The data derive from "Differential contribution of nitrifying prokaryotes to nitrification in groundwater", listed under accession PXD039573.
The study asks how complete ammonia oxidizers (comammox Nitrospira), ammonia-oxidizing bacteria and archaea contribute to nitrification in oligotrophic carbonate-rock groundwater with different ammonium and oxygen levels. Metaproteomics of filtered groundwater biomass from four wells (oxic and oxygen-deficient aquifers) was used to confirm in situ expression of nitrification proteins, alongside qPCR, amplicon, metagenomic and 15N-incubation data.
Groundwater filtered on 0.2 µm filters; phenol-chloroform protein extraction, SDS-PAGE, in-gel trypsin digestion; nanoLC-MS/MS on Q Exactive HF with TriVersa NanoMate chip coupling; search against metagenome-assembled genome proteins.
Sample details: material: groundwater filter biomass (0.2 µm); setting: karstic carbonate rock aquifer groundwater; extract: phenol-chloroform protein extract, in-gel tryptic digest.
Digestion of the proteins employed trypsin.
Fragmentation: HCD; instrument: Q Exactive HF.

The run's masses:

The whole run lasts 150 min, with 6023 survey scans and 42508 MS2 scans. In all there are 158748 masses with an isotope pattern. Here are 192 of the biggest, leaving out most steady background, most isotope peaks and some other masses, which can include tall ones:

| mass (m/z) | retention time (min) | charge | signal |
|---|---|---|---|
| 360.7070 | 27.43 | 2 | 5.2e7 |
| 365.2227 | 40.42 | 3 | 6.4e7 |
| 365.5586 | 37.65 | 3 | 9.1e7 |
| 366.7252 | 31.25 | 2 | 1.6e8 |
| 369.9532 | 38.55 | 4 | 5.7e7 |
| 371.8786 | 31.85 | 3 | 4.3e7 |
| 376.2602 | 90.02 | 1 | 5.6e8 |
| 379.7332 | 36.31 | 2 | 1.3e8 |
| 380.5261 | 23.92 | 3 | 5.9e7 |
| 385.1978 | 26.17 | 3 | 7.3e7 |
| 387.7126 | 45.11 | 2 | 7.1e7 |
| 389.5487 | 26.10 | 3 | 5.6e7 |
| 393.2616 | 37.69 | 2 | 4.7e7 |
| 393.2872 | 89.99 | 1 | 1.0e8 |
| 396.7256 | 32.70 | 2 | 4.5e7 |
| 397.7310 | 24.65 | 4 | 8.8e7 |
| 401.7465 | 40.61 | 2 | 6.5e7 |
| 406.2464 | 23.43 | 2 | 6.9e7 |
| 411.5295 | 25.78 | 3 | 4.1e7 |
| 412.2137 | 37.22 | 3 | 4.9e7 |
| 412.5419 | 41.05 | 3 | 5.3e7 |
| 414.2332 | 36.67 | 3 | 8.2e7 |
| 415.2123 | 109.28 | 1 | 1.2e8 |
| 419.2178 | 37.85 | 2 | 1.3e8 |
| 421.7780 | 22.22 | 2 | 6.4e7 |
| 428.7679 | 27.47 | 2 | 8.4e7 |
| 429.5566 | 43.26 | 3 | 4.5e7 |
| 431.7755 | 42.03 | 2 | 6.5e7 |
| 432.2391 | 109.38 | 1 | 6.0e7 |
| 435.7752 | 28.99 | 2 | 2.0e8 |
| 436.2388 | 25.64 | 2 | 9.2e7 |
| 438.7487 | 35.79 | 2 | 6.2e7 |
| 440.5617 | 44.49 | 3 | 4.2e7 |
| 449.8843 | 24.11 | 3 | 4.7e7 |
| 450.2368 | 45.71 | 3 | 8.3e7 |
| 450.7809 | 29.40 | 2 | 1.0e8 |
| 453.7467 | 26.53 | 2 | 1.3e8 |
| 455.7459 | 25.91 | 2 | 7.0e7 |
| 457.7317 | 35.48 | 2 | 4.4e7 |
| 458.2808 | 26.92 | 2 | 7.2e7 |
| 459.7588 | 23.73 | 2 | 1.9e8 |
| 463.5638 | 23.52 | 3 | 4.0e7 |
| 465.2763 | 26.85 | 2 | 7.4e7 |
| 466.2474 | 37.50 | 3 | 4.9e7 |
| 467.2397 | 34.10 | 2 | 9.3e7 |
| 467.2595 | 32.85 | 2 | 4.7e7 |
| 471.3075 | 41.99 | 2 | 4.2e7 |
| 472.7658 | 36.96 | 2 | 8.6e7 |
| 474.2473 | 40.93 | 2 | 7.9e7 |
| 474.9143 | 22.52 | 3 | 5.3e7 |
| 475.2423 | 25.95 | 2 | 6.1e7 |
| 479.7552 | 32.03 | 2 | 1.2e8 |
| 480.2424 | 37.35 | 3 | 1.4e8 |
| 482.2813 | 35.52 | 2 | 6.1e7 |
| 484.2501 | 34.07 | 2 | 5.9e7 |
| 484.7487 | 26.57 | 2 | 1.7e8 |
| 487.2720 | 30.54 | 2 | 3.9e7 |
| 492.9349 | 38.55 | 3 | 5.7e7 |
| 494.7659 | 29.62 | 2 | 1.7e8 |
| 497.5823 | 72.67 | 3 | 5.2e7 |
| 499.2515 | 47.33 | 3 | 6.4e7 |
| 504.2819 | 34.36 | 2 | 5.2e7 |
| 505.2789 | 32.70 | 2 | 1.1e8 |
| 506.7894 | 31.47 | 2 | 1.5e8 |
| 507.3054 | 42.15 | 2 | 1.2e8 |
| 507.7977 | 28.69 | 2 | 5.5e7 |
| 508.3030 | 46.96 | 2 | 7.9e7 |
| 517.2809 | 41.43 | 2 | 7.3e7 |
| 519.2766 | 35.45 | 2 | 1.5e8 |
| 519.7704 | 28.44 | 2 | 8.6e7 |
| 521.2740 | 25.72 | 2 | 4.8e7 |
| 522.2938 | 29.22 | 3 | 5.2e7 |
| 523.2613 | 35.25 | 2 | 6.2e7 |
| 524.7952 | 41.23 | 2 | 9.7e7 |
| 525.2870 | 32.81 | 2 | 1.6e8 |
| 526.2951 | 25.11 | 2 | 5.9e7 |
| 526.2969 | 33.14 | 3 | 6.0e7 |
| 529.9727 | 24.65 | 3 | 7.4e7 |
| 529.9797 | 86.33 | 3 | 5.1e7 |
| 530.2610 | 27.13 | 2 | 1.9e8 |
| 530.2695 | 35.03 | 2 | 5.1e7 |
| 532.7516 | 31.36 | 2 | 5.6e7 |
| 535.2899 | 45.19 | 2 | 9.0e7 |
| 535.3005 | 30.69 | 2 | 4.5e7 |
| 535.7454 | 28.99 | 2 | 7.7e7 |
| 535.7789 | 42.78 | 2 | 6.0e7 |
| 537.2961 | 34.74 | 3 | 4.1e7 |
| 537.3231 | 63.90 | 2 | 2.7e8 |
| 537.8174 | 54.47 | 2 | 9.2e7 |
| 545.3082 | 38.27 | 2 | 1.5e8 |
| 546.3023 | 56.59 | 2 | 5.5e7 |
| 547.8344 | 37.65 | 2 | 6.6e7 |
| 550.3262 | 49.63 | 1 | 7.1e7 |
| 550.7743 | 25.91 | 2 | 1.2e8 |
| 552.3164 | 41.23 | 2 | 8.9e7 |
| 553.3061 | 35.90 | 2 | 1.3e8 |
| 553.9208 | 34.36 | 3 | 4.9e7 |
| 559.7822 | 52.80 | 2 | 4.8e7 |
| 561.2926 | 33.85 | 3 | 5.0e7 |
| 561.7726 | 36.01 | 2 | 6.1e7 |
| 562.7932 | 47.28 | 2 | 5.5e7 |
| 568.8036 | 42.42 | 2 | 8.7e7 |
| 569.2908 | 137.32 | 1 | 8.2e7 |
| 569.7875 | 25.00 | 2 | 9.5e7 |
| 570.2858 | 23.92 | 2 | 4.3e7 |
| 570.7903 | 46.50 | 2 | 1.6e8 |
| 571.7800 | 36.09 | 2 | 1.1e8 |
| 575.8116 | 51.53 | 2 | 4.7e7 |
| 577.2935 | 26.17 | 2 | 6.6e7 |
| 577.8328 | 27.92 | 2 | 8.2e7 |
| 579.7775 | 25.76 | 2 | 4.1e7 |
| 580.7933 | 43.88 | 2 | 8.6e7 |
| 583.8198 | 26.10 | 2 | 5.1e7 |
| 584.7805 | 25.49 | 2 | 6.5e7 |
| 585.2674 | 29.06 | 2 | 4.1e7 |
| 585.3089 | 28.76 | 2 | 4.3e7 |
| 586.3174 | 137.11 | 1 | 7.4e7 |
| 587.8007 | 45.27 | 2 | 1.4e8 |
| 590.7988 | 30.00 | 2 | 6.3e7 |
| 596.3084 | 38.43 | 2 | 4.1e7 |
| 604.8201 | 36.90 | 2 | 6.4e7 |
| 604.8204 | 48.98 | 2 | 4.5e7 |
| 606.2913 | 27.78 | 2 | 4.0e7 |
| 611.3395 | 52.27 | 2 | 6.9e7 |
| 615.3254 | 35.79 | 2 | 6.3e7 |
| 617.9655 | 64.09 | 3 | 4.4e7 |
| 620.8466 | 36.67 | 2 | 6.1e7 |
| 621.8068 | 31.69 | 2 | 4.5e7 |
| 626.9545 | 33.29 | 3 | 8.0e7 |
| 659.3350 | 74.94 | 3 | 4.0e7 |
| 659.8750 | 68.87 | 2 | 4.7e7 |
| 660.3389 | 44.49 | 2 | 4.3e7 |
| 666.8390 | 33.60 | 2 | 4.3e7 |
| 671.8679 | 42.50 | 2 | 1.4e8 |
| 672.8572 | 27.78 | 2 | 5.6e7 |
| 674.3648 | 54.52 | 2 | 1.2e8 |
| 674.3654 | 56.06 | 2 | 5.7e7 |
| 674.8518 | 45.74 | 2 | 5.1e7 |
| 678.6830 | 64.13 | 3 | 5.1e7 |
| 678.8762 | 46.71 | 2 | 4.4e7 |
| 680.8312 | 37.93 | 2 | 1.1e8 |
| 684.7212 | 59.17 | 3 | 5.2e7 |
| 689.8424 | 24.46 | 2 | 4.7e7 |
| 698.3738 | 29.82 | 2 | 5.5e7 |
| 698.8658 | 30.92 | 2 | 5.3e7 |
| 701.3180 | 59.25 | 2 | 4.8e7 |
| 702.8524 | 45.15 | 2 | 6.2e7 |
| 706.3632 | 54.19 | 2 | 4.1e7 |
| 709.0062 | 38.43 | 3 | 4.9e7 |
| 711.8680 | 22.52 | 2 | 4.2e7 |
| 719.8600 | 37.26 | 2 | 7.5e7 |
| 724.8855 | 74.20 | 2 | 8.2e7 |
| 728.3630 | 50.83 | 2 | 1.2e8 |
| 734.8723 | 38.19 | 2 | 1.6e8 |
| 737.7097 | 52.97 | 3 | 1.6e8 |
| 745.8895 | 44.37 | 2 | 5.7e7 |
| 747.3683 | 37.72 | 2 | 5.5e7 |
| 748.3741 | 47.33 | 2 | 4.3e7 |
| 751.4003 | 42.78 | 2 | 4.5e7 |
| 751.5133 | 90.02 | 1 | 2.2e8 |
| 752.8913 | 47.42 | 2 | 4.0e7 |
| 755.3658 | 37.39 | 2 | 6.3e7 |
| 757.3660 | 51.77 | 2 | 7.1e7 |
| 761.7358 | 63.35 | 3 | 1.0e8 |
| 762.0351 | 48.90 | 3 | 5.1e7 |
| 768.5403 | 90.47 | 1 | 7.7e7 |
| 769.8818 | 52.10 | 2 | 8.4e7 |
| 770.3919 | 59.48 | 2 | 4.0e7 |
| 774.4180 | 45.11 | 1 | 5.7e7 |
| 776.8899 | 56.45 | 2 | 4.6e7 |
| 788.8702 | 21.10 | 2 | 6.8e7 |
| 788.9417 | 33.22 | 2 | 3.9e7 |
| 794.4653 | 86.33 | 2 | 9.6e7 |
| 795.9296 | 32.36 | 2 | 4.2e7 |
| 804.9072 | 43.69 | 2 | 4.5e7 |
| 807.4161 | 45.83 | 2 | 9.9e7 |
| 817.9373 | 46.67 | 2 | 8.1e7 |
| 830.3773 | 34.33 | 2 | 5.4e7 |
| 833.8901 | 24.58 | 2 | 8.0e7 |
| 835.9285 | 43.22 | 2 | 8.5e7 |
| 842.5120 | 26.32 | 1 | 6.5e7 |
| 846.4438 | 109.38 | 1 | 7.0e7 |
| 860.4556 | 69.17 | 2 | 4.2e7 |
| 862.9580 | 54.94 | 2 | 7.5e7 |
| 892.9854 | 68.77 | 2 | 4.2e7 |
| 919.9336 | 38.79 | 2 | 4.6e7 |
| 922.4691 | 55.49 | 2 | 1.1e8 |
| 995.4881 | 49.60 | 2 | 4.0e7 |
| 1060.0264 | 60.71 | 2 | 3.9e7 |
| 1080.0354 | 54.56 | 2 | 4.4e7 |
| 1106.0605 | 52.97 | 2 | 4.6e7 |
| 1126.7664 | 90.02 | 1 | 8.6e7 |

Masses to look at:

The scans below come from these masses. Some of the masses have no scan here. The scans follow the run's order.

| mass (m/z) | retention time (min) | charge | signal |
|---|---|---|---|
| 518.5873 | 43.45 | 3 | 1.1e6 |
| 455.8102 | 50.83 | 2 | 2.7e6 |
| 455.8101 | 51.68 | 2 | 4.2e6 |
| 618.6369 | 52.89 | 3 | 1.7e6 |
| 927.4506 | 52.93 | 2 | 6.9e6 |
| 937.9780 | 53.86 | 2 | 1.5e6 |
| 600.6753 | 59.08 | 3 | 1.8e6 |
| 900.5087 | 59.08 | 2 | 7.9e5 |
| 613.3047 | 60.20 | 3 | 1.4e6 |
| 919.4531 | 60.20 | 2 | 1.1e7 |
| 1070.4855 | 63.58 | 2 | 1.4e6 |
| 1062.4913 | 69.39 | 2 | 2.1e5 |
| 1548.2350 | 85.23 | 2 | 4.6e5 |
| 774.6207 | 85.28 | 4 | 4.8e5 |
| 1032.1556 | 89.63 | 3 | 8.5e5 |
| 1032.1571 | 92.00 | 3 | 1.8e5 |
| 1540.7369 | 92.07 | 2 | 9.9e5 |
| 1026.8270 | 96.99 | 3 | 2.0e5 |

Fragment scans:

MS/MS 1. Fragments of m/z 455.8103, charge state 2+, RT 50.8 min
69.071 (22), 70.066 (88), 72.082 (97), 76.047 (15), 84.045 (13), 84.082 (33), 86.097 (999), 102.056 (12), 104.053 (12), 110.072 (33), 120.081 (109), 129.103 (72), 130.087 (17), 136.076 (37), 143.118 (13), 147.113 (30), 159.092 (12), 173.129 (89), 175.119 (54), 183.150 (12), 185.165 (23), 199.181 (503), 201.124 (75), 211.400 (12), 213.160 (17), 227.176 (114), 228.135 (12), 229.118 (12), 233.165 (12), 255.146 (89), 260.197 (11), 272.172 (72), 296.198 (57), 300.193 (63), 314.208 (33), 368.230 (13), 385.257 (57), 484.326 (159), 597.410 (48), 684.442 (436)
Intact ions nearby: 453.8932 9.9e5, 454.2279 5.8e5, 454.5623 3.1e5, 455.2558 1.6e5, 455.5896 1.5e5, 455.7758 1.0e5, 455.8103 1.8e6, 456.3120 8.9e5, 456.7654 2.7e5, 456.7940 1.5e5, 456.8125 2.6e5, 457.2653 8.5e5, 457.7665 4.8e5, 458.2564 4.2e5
Likeliest peptide: LISIVLPR [very likely, 90%]
Peak annotations:
imm L/I: 86.097
a2: 199.181
y6: 684.442
y4: 484.326
b2: 227.176
imm V: 72.082
int IS-CO: 173.129
y2-NH3: 255.146
imm P: 70.066
int IS: 201.124
y2: 272.172
int SIV: 300.193
b3-H2O: 296.198
y3: 385.257
y1: 175.119
y5: 597.410
b3: 314.208
int IV-CO: 185.165
int IV: 213.160
y3-NH3: 368.230

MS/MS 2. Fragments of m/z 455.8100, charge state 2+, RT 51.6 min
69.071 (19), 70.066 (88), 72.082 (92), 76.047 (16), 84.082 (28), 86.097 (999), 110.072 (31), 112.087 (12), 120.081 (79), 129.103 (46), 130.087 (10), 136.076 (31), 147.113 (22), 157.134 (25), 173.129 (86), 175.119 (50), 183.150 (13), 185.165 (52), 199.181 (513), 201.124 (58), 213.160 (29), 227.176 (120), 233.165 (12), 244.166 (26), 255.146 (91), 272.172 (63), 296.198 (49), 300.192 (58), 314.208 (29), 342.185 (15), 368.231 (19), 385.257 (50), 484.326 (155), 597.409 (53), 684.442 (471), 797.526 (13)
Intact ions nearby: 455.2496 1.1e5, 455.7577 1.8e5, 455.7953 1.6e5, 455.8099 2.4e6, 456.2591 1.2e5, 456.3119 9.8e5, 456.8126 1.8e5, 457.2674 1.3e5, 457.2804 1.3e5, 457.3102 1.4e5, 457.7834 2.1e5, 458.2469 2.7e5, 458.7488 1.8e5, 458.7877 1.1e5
Same precursor as scan 1. Shared peaks include that scan's b2, b3, y1, y2, y3, y4, y5 and y6.
Likeliest peptide: LISIVLPR [near certain, 99%]
Peak annotations:
imm L/I: 86.097
a2: 199.181
y6: 684.442
y4: 484.326
b2: 227.176
imm V: 72.082
y2-NH3: 255.146
imm P: 70.066
int IS-CO: 173.129
y2: 272.172
int SIV: 300.192
int IS: 201.124
y5: 597.409
int IV-CO: 185.165
y3: 385.257
y1: 175.119
b3-H2O: 296.198
int IV: 213.160
b3: 314.208
y3-NH3: 368.231
y7: 797.526
imm R-NH3: 112.087

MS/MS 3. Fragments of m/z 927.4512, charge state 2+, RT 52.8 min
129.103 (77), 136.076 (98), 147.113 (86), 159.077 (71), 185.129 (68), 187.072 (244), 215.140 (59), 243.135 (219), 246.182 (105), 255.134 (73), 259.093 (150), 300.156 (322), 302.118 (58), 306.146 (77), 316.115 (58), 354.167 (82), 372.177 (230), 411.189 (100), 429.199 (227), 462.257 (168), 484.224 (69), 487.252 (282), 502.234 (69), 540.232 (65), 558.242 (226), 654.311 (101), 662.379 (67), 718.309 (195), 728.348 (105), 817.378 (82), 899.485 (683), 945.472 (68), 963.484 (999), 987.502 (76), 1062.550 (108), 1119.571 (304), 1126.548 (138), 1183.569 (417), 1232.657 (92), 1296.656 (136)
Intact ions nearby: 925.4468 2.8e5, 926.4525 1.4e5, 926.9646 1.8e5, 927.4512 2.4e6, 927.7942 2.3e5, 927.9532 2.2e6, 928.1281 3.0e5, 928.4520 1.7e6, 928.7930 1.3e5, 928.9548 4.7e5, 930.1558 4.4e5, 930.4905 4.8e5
Likeliest peptide: DALEELGYPGM(+15.99)TVTDVK [very likely, 90%] / DALEELGYP(+15.99)GMTVTDVK [long shot, 10%]
The fragments leave the site open.
Peak annotations, assuming the first:
y9: 963.484
y9-CH4SO: 899.485
y11: 1183.569
b3: 300.156
y11-CH4SO: 1119.571
b2: 187.072
int LEE: 372.177
b4: 429.199
b5: 558.242
int LE: 243.135
y4: 462.257
int EE: 259.093
y10: 1126.548
y12: 1296.656
y10-CH4SO: 1062.550
y2: 246.182
b7: 728.348
b4-H2O: 411.189
imm Y: 136.076
y12-CH4SO: 1232.657
y1: 147.113
int LEE-H2O: 354.167
y1-H2O: 129.103
a2: 159.077
int PGM(+15.99)TV: 502.234
y9-H2O: 945.472
int AL: 185.129
y6: 662.379
b5-H2O: 540.232
int LE-CO: 215.140
int PGM(+15.99): 302.118

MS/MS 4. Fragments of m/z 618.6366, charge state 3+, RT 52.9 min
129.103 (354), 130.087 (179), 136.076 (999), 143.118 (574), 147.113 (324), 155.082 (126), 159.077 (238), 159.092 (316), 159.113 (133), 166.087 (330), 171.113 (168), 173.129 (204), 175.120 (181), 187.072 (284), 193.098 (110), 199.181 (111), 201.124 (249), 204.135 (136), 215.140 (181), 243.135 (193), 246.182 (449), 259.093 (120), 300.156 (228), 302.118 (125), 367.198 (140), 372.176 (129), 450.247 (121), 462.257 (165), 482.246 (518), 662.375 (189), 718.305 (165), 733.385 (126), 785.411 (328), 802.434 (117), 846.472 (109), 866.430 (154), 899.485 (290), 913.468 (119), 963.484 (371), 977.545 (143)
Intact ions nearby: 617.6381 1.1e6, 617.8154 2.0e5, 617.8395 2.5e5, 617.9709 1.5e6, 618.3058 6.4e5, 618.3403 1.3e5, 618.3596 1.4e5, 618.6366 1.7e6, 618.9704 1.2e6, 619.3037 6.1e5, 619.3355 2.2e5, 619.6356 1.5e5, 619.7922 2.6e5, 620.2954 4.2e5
The same neutral mass as scan 3, at another charge and at about the same time. The peaks in common include that scan's b2, b3, y1, y2, y4, y6 and y9.
Likeliest peptide: DALEELGYPGM(+15.99)TVTDVK [near certain, 98%]
Peak annotations:
imm Y: 136.076
int LG-CO: 143.118
y9 2+: 482.246
y2: 246.182
y9: 963.484
y1-H2O: 129.103
y1: 147.113
y9-CH4SO: 899.485
b2: 187.072
int TV: 201.124
a2: 159.077
b3: 300.156
int TV-CO: 173.129
int LE: 243.135
y6: 662.375
int LE-CO: 215.140
y1-NH3: 130.087
int LG: 171.113
y4: 462.257
y8: 866.430
int LEE: 372.176
int PG: 155.082
int PGM(+15.99): 302.118
y9-CH4SO 2+: 450.247
int EE: 259.093
y8-CH4SO: 802.434

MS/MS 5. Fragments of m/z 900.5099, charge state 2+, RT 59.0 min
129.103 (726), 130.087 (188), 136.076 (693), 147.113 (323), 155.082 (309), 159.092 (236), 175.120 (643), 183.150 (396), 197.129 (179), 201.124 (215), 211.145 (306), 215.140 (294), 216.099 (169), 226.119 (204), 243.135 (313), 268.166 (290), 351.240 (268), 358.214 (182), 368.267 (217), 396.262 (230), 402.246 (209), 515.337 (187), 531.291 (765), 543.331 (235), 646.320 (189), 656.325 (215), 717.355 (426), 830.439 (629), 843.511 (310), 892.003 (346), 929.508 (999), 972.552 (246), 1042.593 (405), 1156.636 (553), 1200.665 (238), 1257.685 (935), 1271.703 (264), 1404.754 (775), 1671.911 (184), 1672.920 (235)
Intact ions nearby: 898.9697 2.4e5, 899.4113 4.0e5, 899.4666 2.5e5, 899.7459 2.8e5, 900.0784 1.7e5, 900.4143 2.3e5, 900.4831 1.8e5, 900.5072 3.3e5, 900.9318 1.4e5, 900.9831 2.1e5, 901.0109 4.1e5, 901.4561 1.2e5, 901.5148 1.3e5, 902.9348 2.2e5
Likeliest peptide: KGPIFTNIVLADEINR [near certain, 99%]
Peak annotations:
y8: 929.508
y11: 1257.685
y12: 1404.754
y4: 531.291
y1: 175.120
y7: 830.439
y10: 1156.636
y6: 717.355
y9: 1042.593
int PI-CO: 183.150
prec-NH3 2+: 892.003
int EI: 243.135
int GP: 155.082
int PI: 211.145
int EI-CO: 215.140
int GPI: 268.166
b5: 543.331
y15 isotope: 1672.920
b4: 396.262
a4: 368.267
y3: 402.246
y5: 646.320
a5: 515.337
y15: 1671.911
int PIF: 358.214
int TN: 216.099

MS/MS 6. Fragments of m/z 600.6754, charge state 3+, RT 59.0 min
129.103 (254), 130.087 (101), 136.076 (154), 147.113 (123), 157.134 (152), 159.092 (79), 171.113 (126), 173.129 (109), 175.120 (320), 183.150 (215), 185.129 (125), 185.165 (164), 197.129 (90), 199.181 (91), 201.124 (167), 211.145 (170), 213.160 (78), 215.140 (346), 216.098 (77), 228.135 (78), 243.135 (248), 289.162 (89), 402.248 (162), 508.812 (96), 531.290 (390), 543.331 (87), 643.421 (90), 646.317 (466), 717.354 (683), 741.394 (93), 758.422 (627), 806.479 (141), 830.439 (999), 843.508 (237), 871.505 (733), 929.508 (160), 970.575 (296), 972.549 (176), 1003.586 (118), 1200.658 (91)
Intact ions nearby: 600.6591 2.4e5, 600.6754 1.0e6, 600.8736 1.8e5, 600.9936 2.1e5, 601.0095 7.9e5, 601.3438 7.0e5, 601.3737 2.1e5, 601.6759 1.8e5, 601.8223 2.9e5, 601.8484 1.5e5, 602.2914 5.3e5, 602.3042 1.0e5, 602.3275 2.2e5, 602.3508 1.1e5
Same neutral mass as scan 5, at another charge and at about the same time. Recurring here: scan 5's b5, y1, y3, y4, y5, y6, y7 and y8.
Likeliest peptide: KGPIFTNIVLADEINR [near certain, 99%]
Peak annotations:
y7: 830.439
b8: 871.505
y6: 717.354
b7: 758.422
y5: 646.317
y4: 531.290
int EI-CO: 215.140
y1: 175.120
b9: 970.575
int EI: 243.135
a8: 843.508
int PI-CO: 183.150
int PI: 211.145
int IV-CO: 185.165
y3: 402.248
y8: 929.508
int LA-CO: 157.134
int LA: 185.129
b7-NH3: 741.394
y2: 289.162
b5: 543.331
int NI: 228.135
int IV: 213.160
int TN: 216.098

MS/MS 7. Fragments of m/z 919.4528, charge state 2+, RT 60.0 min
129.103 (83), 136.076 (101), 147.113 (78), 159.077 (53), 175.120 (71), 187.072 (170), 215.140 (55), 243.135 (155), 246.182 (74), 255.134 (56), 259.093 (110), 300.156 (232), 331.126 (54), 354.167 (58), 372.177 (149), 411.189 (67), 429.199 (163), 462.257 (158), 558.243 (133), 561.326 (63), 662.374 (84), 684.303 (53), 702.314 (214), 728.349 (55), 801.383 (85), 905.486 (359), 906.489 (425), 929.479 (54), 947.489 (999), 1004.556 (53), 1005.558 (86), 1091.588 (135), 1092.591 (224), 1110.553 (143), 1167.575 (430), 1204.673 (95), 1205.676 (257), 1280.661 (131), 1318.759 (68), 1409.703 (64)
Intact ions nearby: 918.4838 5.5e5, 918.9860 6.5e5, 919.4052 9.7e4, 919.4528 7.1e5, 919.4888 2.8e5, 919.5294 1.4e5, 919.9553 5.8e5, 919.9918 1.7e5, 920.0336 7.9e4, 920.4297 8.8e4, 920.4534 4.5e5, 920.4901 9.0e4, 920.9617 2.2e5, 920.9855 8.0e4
Relative to scan 3, the neutral mass is about 16.00 Da lighter. Recurring here: scan 3's b3, b4, b5, b7, y1, y2, y4 and y6. Shifted by that mass: that scan's y9 to 947.489, y10 to 1110.553, y11 to 1167.575, y12 to 1280.661.
Likeliest peptide: DALEELGYPGMTVTDVK [near certain, 99%]
Peak annotations:
y9: 947.489
y11: 1167.575
b3: 300.156
b2: 187.072
b4: 429.199
y4: 462.257
int LE: 243.135
int LEE: 372.177
y10: 1110.553
b5: 558.243
y12: 1280.661
int EE: 259.093
imm Y: 136.076
y6: 662.374
y1-H2O: 129.103
y1: 147.113
y2: 246.182
b4-H2O: 411.189
y13: 1409.703
y5: 561.326
int LEE-H2O: 354.167
b7: 728.349
int LE-CO: 215.140
y9-H2O: 929.479
a2: 159.077

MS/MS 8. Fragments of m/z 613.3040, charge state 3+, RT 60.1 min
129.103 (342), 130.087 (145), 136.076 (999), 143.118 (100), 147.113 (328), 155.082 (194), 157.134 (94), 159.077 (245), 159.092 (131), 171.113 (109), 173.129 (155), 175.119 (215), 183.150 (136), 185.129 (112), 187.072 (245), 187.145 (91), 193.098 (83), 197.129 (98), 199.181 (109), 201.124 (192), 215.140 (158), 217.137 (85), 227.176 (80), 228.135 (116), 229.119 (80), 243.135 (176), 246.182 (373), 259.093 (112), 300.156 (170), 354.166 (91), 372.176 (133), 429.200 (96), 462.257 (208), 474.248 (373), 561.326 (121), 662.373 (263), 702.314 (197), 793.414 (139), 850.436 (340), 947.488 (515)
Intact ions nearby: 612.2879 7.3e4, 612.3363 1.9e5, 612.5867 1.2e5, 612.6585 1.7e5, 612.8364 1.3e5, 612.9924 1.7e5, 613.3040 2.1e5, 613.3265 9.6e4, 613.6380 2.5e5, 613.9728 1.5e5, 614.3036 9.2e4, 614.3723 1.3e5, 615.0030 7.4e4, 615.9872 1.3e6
The same neutral mass as scan 7, at another charge and at about the same time. The peaks in common include scan 7's b3, b4, y1, y2, y4, y5, y6 and y9.
Likeliest peptide: DALEELGYPGMTVTDVK [near certain, 99%]
Peak annotations:
imm Y: 136.076
y9: 947.488
y2: 246.182
y9 2+: 474.248
y1-H2O: 129.103
y8: 850.436
y1: 147.113
y6: 662.373
b2: 187.072
a2: 159.077
y4: 462.257
int PG: 155.082
int TV: 201.124
int LE: 243.135
b3: 300.156
int LE-CO: 215.140
int TV-CO: 173.129
y1-NH3: 130.087
y7: 793.414
int LEE: 372.176
y5: 561.326
int EE: 259.093
int AL: 185.129
int LG: 171.113
int LG-CO: 143.118
b4: 429.200
int AL-CO: 157.134
int LEE-H2O: 354.166

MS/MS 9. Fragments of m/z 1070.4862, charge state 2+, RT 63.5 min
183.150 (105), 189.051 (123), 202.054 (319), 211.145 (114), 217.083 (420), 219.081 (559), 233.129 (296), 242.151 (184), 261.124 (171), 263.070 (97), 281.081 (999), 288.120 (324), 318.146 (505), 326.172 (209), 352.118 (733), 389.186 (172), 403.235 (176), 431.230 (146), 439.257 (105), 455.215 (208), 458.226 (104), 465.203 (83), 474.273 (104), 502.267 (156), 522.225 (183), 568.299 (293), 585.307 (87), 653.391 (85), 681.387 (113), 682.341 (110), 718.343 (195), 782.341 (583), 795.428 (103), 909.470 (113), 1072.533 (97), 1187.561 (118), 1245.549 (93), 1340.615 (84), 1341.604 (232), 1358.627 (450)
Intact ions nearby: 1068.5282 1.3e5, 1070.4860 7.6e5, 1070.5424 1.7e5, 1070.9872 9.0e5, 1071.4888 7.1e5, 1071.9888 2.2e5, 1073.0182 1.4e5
Likeliest peptide: LPLDELNNYDGNPYGLAM(+15.99)D [near certain, 99%]
Peak annotations:
y2: 281.081
y3: 352.118
y7: 782.341
int AM(+15.99): 219.081
int PYG: 318.146
b12: 1358.627
y2-CH4SO: 217.083
y3-CH4SO: 288.120
int PY-CO: 233.129
b5: 568.299
b12-NH3: 1341.604
int PLD: 326.172
int PLDE: 455.215
y7-CH4SO: 718.343
int GLA: 242.151
y5: 522.225
int GLAM(+15.99): 389.186
int PY: 261.124
int PYGLA: 502.267
int PYGL: 431.230
b10: 1187.561
b2: 211.145
b6: 681.387
b8: 909.470
int PLDELN: 682.341
b4: 439.257
a2: 183.150
y5-CH4SO: 458.226
b7: 795.428
b9: 1072.533
y2-H2O: 263.070
a6: 653.391
b12-H2O: 1340.615
y4: 465.203

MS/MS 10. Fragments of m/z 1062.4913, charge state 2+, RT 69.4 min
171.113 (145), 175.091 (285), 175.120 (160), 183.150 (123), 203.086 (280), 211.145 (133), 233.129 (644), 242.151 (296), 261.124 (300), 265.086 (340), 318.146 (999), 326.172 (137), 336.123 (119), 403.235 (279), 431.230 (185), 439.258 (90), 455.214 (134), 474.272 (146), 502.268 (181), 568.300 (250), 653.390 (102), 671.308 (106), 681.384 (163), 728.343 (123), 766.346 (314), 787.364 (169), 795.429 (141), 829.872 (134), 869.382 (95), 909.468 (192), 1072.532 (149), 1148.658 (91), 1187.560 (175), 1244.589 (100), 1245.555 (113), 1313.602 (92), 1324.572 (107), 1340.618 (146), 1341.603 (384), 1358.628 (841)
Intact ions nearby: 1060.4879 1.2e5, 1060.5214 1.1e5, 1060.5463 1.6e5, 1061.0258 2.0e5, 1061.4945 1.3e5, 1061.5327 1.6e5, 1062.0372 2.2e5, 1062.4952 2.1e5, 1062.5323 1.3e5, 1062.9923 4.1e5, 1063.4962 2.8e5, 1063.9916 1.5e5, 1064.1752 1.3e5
Relative to scan 9, this peptide measures about 15.99 Da lighter. Recurring here: scan 9's b4, b5, b6, b7, b8, b9, b10 and b12. Shifted by that mass: that scan's y2 to 265.086, y3 to 336.123, y7 to 766.346.
Likeliest peptide: LPLDELNNYDGNPYGLAMD [near certain, 98%]
Peak annotations:
int PYG: 318.146
b12: 1358.628
int PY-CO: 233.129
b12-NH3: 1341.603
y2: 265.086
y7: 766.346
int PY: 261.124
int GLA: 242.151
int AM-CO: 175.091
int AM: 203.086
b5: 568.300
b8: 909.468
int PYGL: 431.230
int PYGLA: 502.268
b10: 1187.560
b6: 681.384
b9: 1072.532
b12-H2O: 1340.618
int GL: 171.113
b7: 795.429
int PLD: 326.172
int PLDE: 455.214
b2: 211.145
a2: 183.150
y3: 336.123
a6: 653.390
b11: 1244.589
b4: 439.258

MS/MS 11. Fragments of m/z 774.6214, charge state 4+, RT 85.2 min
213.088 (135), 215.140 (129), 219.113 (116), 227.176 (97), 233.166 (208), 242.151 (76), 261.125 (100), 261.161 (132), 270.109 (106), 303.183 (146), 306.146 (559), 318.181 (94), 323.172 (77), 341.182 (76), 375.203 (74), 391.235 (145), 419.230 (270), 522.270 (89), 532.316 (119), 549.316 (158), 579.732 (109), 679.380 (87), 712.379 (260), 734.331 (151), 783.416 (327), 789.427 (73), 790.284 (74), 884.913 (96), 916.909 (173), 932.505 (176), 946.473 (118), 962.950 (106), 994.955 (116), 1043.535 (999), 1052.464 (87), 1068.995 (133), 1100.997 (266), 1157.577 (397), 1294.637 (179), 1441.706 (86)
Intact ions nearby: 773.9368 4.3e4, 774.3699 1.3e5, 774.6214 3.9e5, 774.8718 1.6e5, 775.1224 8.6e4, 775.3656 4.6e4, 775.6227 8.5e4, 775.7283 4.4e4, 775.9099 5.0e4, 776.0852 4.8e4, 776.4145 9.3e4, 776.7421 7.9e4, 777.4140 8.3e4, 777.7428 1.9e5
Likeliest peptide: TGFIIFAGSPDGVM(+15.99)DEFHNPYAYNLFR isolated at M+1 [near certain, 99%]
Peak annotations:
y8: 1043.535
b3: 306.146
y9: 1157.577
y6: 783.416
b4: 419.230
y18 2+: 1100.997
y5: 712.379
int FI-CO: 233.166
y10: 1294.637
y14 2+: 916.909
y4: 549.316
y18 3+: 734.331
a4: 391.235
int PD: 213.088
y18-CH4SO 2+: 1068.995
int FI: 261.161
b5: 532.316
y7: 946.473
int FA: 219.113
y16 2+: 994.955
y16-CH4SO 2+: 962.950
int PDG: 270.109
int PY: 261.125
int II: 227.176
y14-CH4SO 2+: 884.913
int GFI: 318.181
y8 2+: 522.270
y17 2+: 1052.464
b6: 679.380
y11: 1441.706
int NLF: 375.203
b8-H2O: 789.427

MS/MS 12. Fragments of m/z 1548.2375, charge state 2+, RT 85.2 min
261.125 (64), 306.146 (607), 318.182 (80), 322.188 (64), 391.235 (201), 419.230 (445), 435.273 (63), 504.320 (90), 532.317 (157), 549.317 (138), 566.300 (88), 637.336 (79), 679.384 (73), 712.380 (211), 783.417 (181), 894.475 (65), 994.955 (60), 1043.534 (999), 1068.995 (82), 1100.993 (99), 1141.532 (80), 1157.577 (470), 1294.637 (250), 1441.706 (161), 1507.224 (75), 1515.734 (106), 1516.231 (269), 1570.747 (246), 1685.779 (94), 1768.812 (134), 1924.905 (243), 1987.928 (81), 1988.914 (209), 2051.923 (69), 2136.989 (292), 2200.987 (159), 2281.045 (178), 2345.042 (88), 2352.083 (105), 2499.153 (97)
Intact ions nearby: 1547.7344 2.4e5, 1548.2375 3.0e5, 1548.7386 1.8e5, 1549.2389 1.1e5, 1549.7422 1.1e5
Likeliest peptide: TGFIIFAGSPDGVM(+15.99)DEFHNPYAYNLFR isolated at M+1 [near certain, 99%]
Peak annotations:
y8: 1043.534
b3: 306.146
y9: 1157.577
b4: 419.230
y18-CH4SO: 2136.989
prec-CH4SO 2+ isotope: 1516.231
y10: 1294.637
y12: 1570.747
y16-CH4SO: 1924.905
y5: 712.380
y16: 1988.914
a4: 391.235
y6: 783.417
y20-CH4SO: 2281.045
y11: 1441.706
y18: 2200.987
b5: 532.317
y4: 549.317
y14-CH4SO: 1768.812
prec-CH4SO 2+: 1515.734
y21-CH4SO: 2352.083
y18 2+: 1100.993
y22-CH4SO: 2499.153
y13: 1685.779
a5: 504.320
y20: 2345.042
y18-CH4SO 2+: 1068.995
b19-CH4SO: 1987.928
int GFI: 318.182
b6: 679.384
b19: 2051.923
b9: 894.475
y2: 322.188
int PY: 261.125
y3: 435.273
y16 2+: 994.955

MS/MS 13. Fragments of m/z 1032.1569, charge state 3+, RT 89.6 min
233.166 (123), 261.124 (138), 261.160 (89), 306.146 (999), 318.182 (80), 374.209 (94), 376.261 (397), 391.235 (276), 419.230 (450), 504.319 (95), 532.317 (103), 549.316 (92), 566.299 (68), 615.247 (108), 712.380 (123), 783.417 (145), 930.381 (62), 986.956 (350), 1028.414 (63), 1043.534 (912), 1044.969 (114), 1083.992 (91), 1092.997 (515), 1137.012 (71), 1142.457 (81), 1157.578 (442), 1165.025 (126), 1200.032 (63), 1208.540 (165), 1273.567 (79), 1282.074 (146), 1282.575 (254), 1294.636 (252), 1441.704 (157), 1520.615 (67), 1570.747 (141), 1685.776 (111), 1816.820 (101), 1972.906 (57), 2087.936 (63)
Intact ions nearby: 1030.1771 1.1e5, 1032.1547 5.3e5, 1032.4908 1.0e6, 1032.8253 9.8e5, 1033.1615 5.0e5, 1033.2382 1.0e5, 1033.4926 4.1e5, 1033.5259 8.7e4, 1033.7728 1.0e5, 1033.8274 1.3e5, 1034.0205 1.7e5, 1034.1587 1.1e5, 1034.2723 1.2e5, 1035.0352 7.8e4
Likeliest peptide: TGFIIFAGSP(+15.99)DGVMDEFHNPYAYNLFR [very likely, 90%] / TGFIIFAGSPDGVM(+15.99)DEFHNPYAYNLFR [long shot, 5%]
The fragments leave the site open.
Peak annotations, assuming the first:
b3: 306.146
y8: 1043.534
b4: 419.230
y9: 1157.578
y16 2+: 986.956
a4: 391.235
y22 2+ isotope: 1282.575
y10: 1294.636
y21 2+: 1208.540
y11: 1441.704
y22 2+: 1282.074
y6: 783.417
y12: 1570.747
int PY: 261.124
int FI-CO: 233.166
y5: 712.380
y13: 1685.776
b5: 532.317
y14: 1816.820
a5: 504.319
y4: 549.316
int FI: 261.160
int GFI: 318.182
b23 2+: 1273.567
y21-NH3 2+: 1200.032
y17: 2087.936
y16: 1972.906

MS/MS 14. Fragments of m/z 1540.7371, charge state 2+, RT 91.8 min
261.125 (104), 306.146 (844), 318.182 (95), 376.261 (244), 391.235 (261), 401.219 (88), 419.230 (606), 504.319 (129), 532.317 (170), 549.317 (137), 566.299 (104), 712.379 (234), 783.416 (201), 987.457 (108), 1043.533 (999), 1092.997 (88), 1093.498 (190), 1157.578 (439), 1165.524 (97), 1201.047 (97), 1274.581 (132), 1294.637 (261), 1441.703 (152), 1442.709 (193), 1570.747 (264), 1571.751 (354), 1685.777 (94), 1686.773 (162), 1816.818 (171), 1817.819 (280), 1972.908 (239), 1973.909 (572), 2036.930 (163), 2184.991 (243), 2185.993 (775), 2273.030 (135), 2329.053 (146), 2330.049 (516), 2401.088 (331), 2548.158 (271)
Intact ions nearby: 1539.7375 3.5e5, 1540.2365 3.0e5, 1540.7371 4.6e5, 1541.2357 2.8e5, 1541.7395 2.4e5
Likeliest peptide: TGFIIFAGSPDGVMDEFHNPYAYNLFR isolated at M+2 [near certain, 99%]
Peak annotations:
y8: 1043.533
b3: 306.146
y18 isotope: 2185.993
b4: 419.230
y16 isotope: 1973.909
y20 isotope: 2330.049
y9: 1157.578
y12 isotope: 1571.751
y14 isotope: 1817.819
y12: 1570.747
y10: 1294.637
a4: 391.235
y18: 2184.991
y16: 1972.908
y5: 712.379
y6: 783.416
y11 isotope: 1442.709
y18 2+ isotope: 1093.498
y14: 1816.818
b5: 532.317
y13 isotope: 1686.773
y11: 1441.703
y20: 2329.053
y4: 549.317
a5: 504.319
int PY: 261.125
int GFI: 318.182
y13: 1685.777
y18 2+: 1092.997
b4-H2O: 401.219

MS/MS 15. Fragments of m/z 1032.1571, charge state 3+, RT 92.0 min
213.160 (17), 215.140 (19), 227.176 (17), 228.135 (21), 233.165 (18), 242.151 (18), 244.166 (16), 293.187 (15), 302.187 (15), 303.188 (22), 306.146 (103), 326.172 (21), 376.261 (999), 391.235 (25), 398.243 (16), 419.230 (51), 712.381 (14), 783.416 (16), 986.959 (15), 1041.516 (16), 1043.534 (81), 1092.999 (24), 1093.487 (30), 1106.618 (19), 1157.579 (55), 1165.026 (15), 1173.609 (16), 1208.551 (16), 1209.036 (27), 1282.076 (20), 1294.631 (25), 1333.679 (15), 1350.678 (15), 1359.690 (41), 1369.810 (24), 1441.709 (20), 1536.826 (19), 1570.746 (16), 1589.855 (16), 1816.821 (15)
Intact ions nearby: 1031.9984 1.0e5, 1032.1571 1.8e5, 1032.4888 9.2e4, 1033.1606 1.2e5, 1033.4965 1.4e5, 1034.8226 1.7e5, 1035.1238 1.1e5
Likeliest peptide: TGFIIFAGSPDGVM(+15.99)DEFHNPYAYNLFR [toss-up, 50%] / TGFIIFAGSP(+15.99)DGVMDEFHNPYAYNLFR [toss-up, 40%]
The fragments leave the site open.
Peak annotations, assuming the first:
b3: 306.146
y8: 1043.534
y9: 1157.579
b4: 419.230
a4: 391.235
y10: 1294.631
y22 2+: 1282.076
y11: 1441.709
y21 2+: 1208.551
y12: 1570.746
y6: 783.416
y5: 712.381

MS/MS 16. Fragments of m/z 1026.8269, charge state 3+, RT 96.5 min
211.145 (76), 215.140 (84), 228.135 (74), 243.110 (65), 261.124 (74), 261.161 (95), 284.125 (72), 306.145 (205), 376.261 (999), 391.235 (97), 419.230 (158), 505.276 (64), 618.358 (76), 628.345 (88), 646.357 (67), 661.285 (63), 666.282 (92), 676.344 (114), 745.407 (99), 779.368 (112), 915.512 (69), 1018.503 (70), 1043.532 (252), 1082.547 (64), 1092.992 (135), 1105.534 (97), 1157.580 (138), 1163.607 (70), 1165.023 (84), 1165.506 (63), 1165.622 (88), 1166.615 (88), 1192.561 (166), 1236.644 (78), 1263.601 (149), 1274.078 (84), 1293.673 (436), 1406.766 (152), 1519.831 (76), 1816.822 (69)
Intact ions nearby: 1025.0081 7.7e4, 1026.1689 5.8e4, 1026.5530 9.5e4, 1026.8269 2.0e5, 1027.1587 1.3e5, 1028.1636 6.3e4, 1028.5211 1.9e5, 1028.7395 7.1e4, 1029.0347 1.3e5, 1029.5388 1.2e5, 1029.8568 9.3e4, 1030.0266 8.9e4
Against scan 13, this peptide measures about 15.99 Da lighter. Shared peaks include that scan's b3, b4, y8, y9 and y14. Moved by the same mass, divided by the ion's charge: that scan's y22 2+ to 1274.078.
Likeliest peptide: TGFIIFAGSPDGVMDEFHNPYAYNLFR [very likely, 90%]
Peak annotations:
y8: 1043.532
b3: 306.145
b4: 419.230
y9: 1157.580
y18 2+: 1092.992
a4: 391.235
y20 2+: 1165.023
y22 2+: 1274.078
y14: 1816.822

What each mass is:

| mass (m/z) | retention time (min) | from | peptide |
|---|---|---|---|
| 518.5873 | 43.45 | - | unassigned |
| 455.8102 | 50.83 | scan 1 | LISIVLPR |
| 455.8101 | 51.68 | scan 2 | LISIVLPR |
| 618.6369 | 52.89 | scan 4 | DALEELGYPGM(+15.99)TVTDVK |
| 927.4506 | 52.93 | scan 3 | DALEELGYPGM(+15.99)TVTDVK (site uncertain) |
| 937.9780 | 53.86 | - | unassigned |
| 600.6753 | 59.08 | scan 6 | KGPIFTNIVLADEINR |
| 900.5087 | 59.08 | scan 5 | KGPIFTNIVLADEINR |
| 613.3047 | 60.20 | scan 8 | DALEELGYPGMTVTDVK |
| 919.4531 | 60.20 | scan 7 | DALEELGYPGMTVTDVK |
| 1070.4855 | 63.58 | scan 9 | LPLDELNNYDGNPYGLAM(+15.99)D |
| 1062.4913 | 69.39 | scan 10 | LPLDELNNYDGNPYGLAMD |
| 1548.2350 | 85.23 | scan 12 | TGFIIFAGSPDGVM(+15.99)DEFHNPYAYNLFR isolated at M+1 |
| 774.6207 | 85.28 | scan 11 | TGFIIFAGSPDGVM(+15.99)DEFHNPYAYNLFR isolated at M+1 |
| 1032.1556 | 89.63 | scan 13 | TGFIIFAGSP(+15.99)DGVMDEFHNPYAYNLFR (site uncertain) |
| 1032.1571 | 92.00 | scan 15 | TGFIIFAGSPDGVM(+15.99)DEFHNPYAYNLFR (site uncertain) |
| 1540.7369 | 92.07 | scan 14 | TGFIIFAGSPDGVMDEFHNPYAYNLFR isolated at M+2 |
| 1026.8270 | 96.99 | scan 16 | TGFIIFAGSPDGVMDEFHNPYAYNLFR |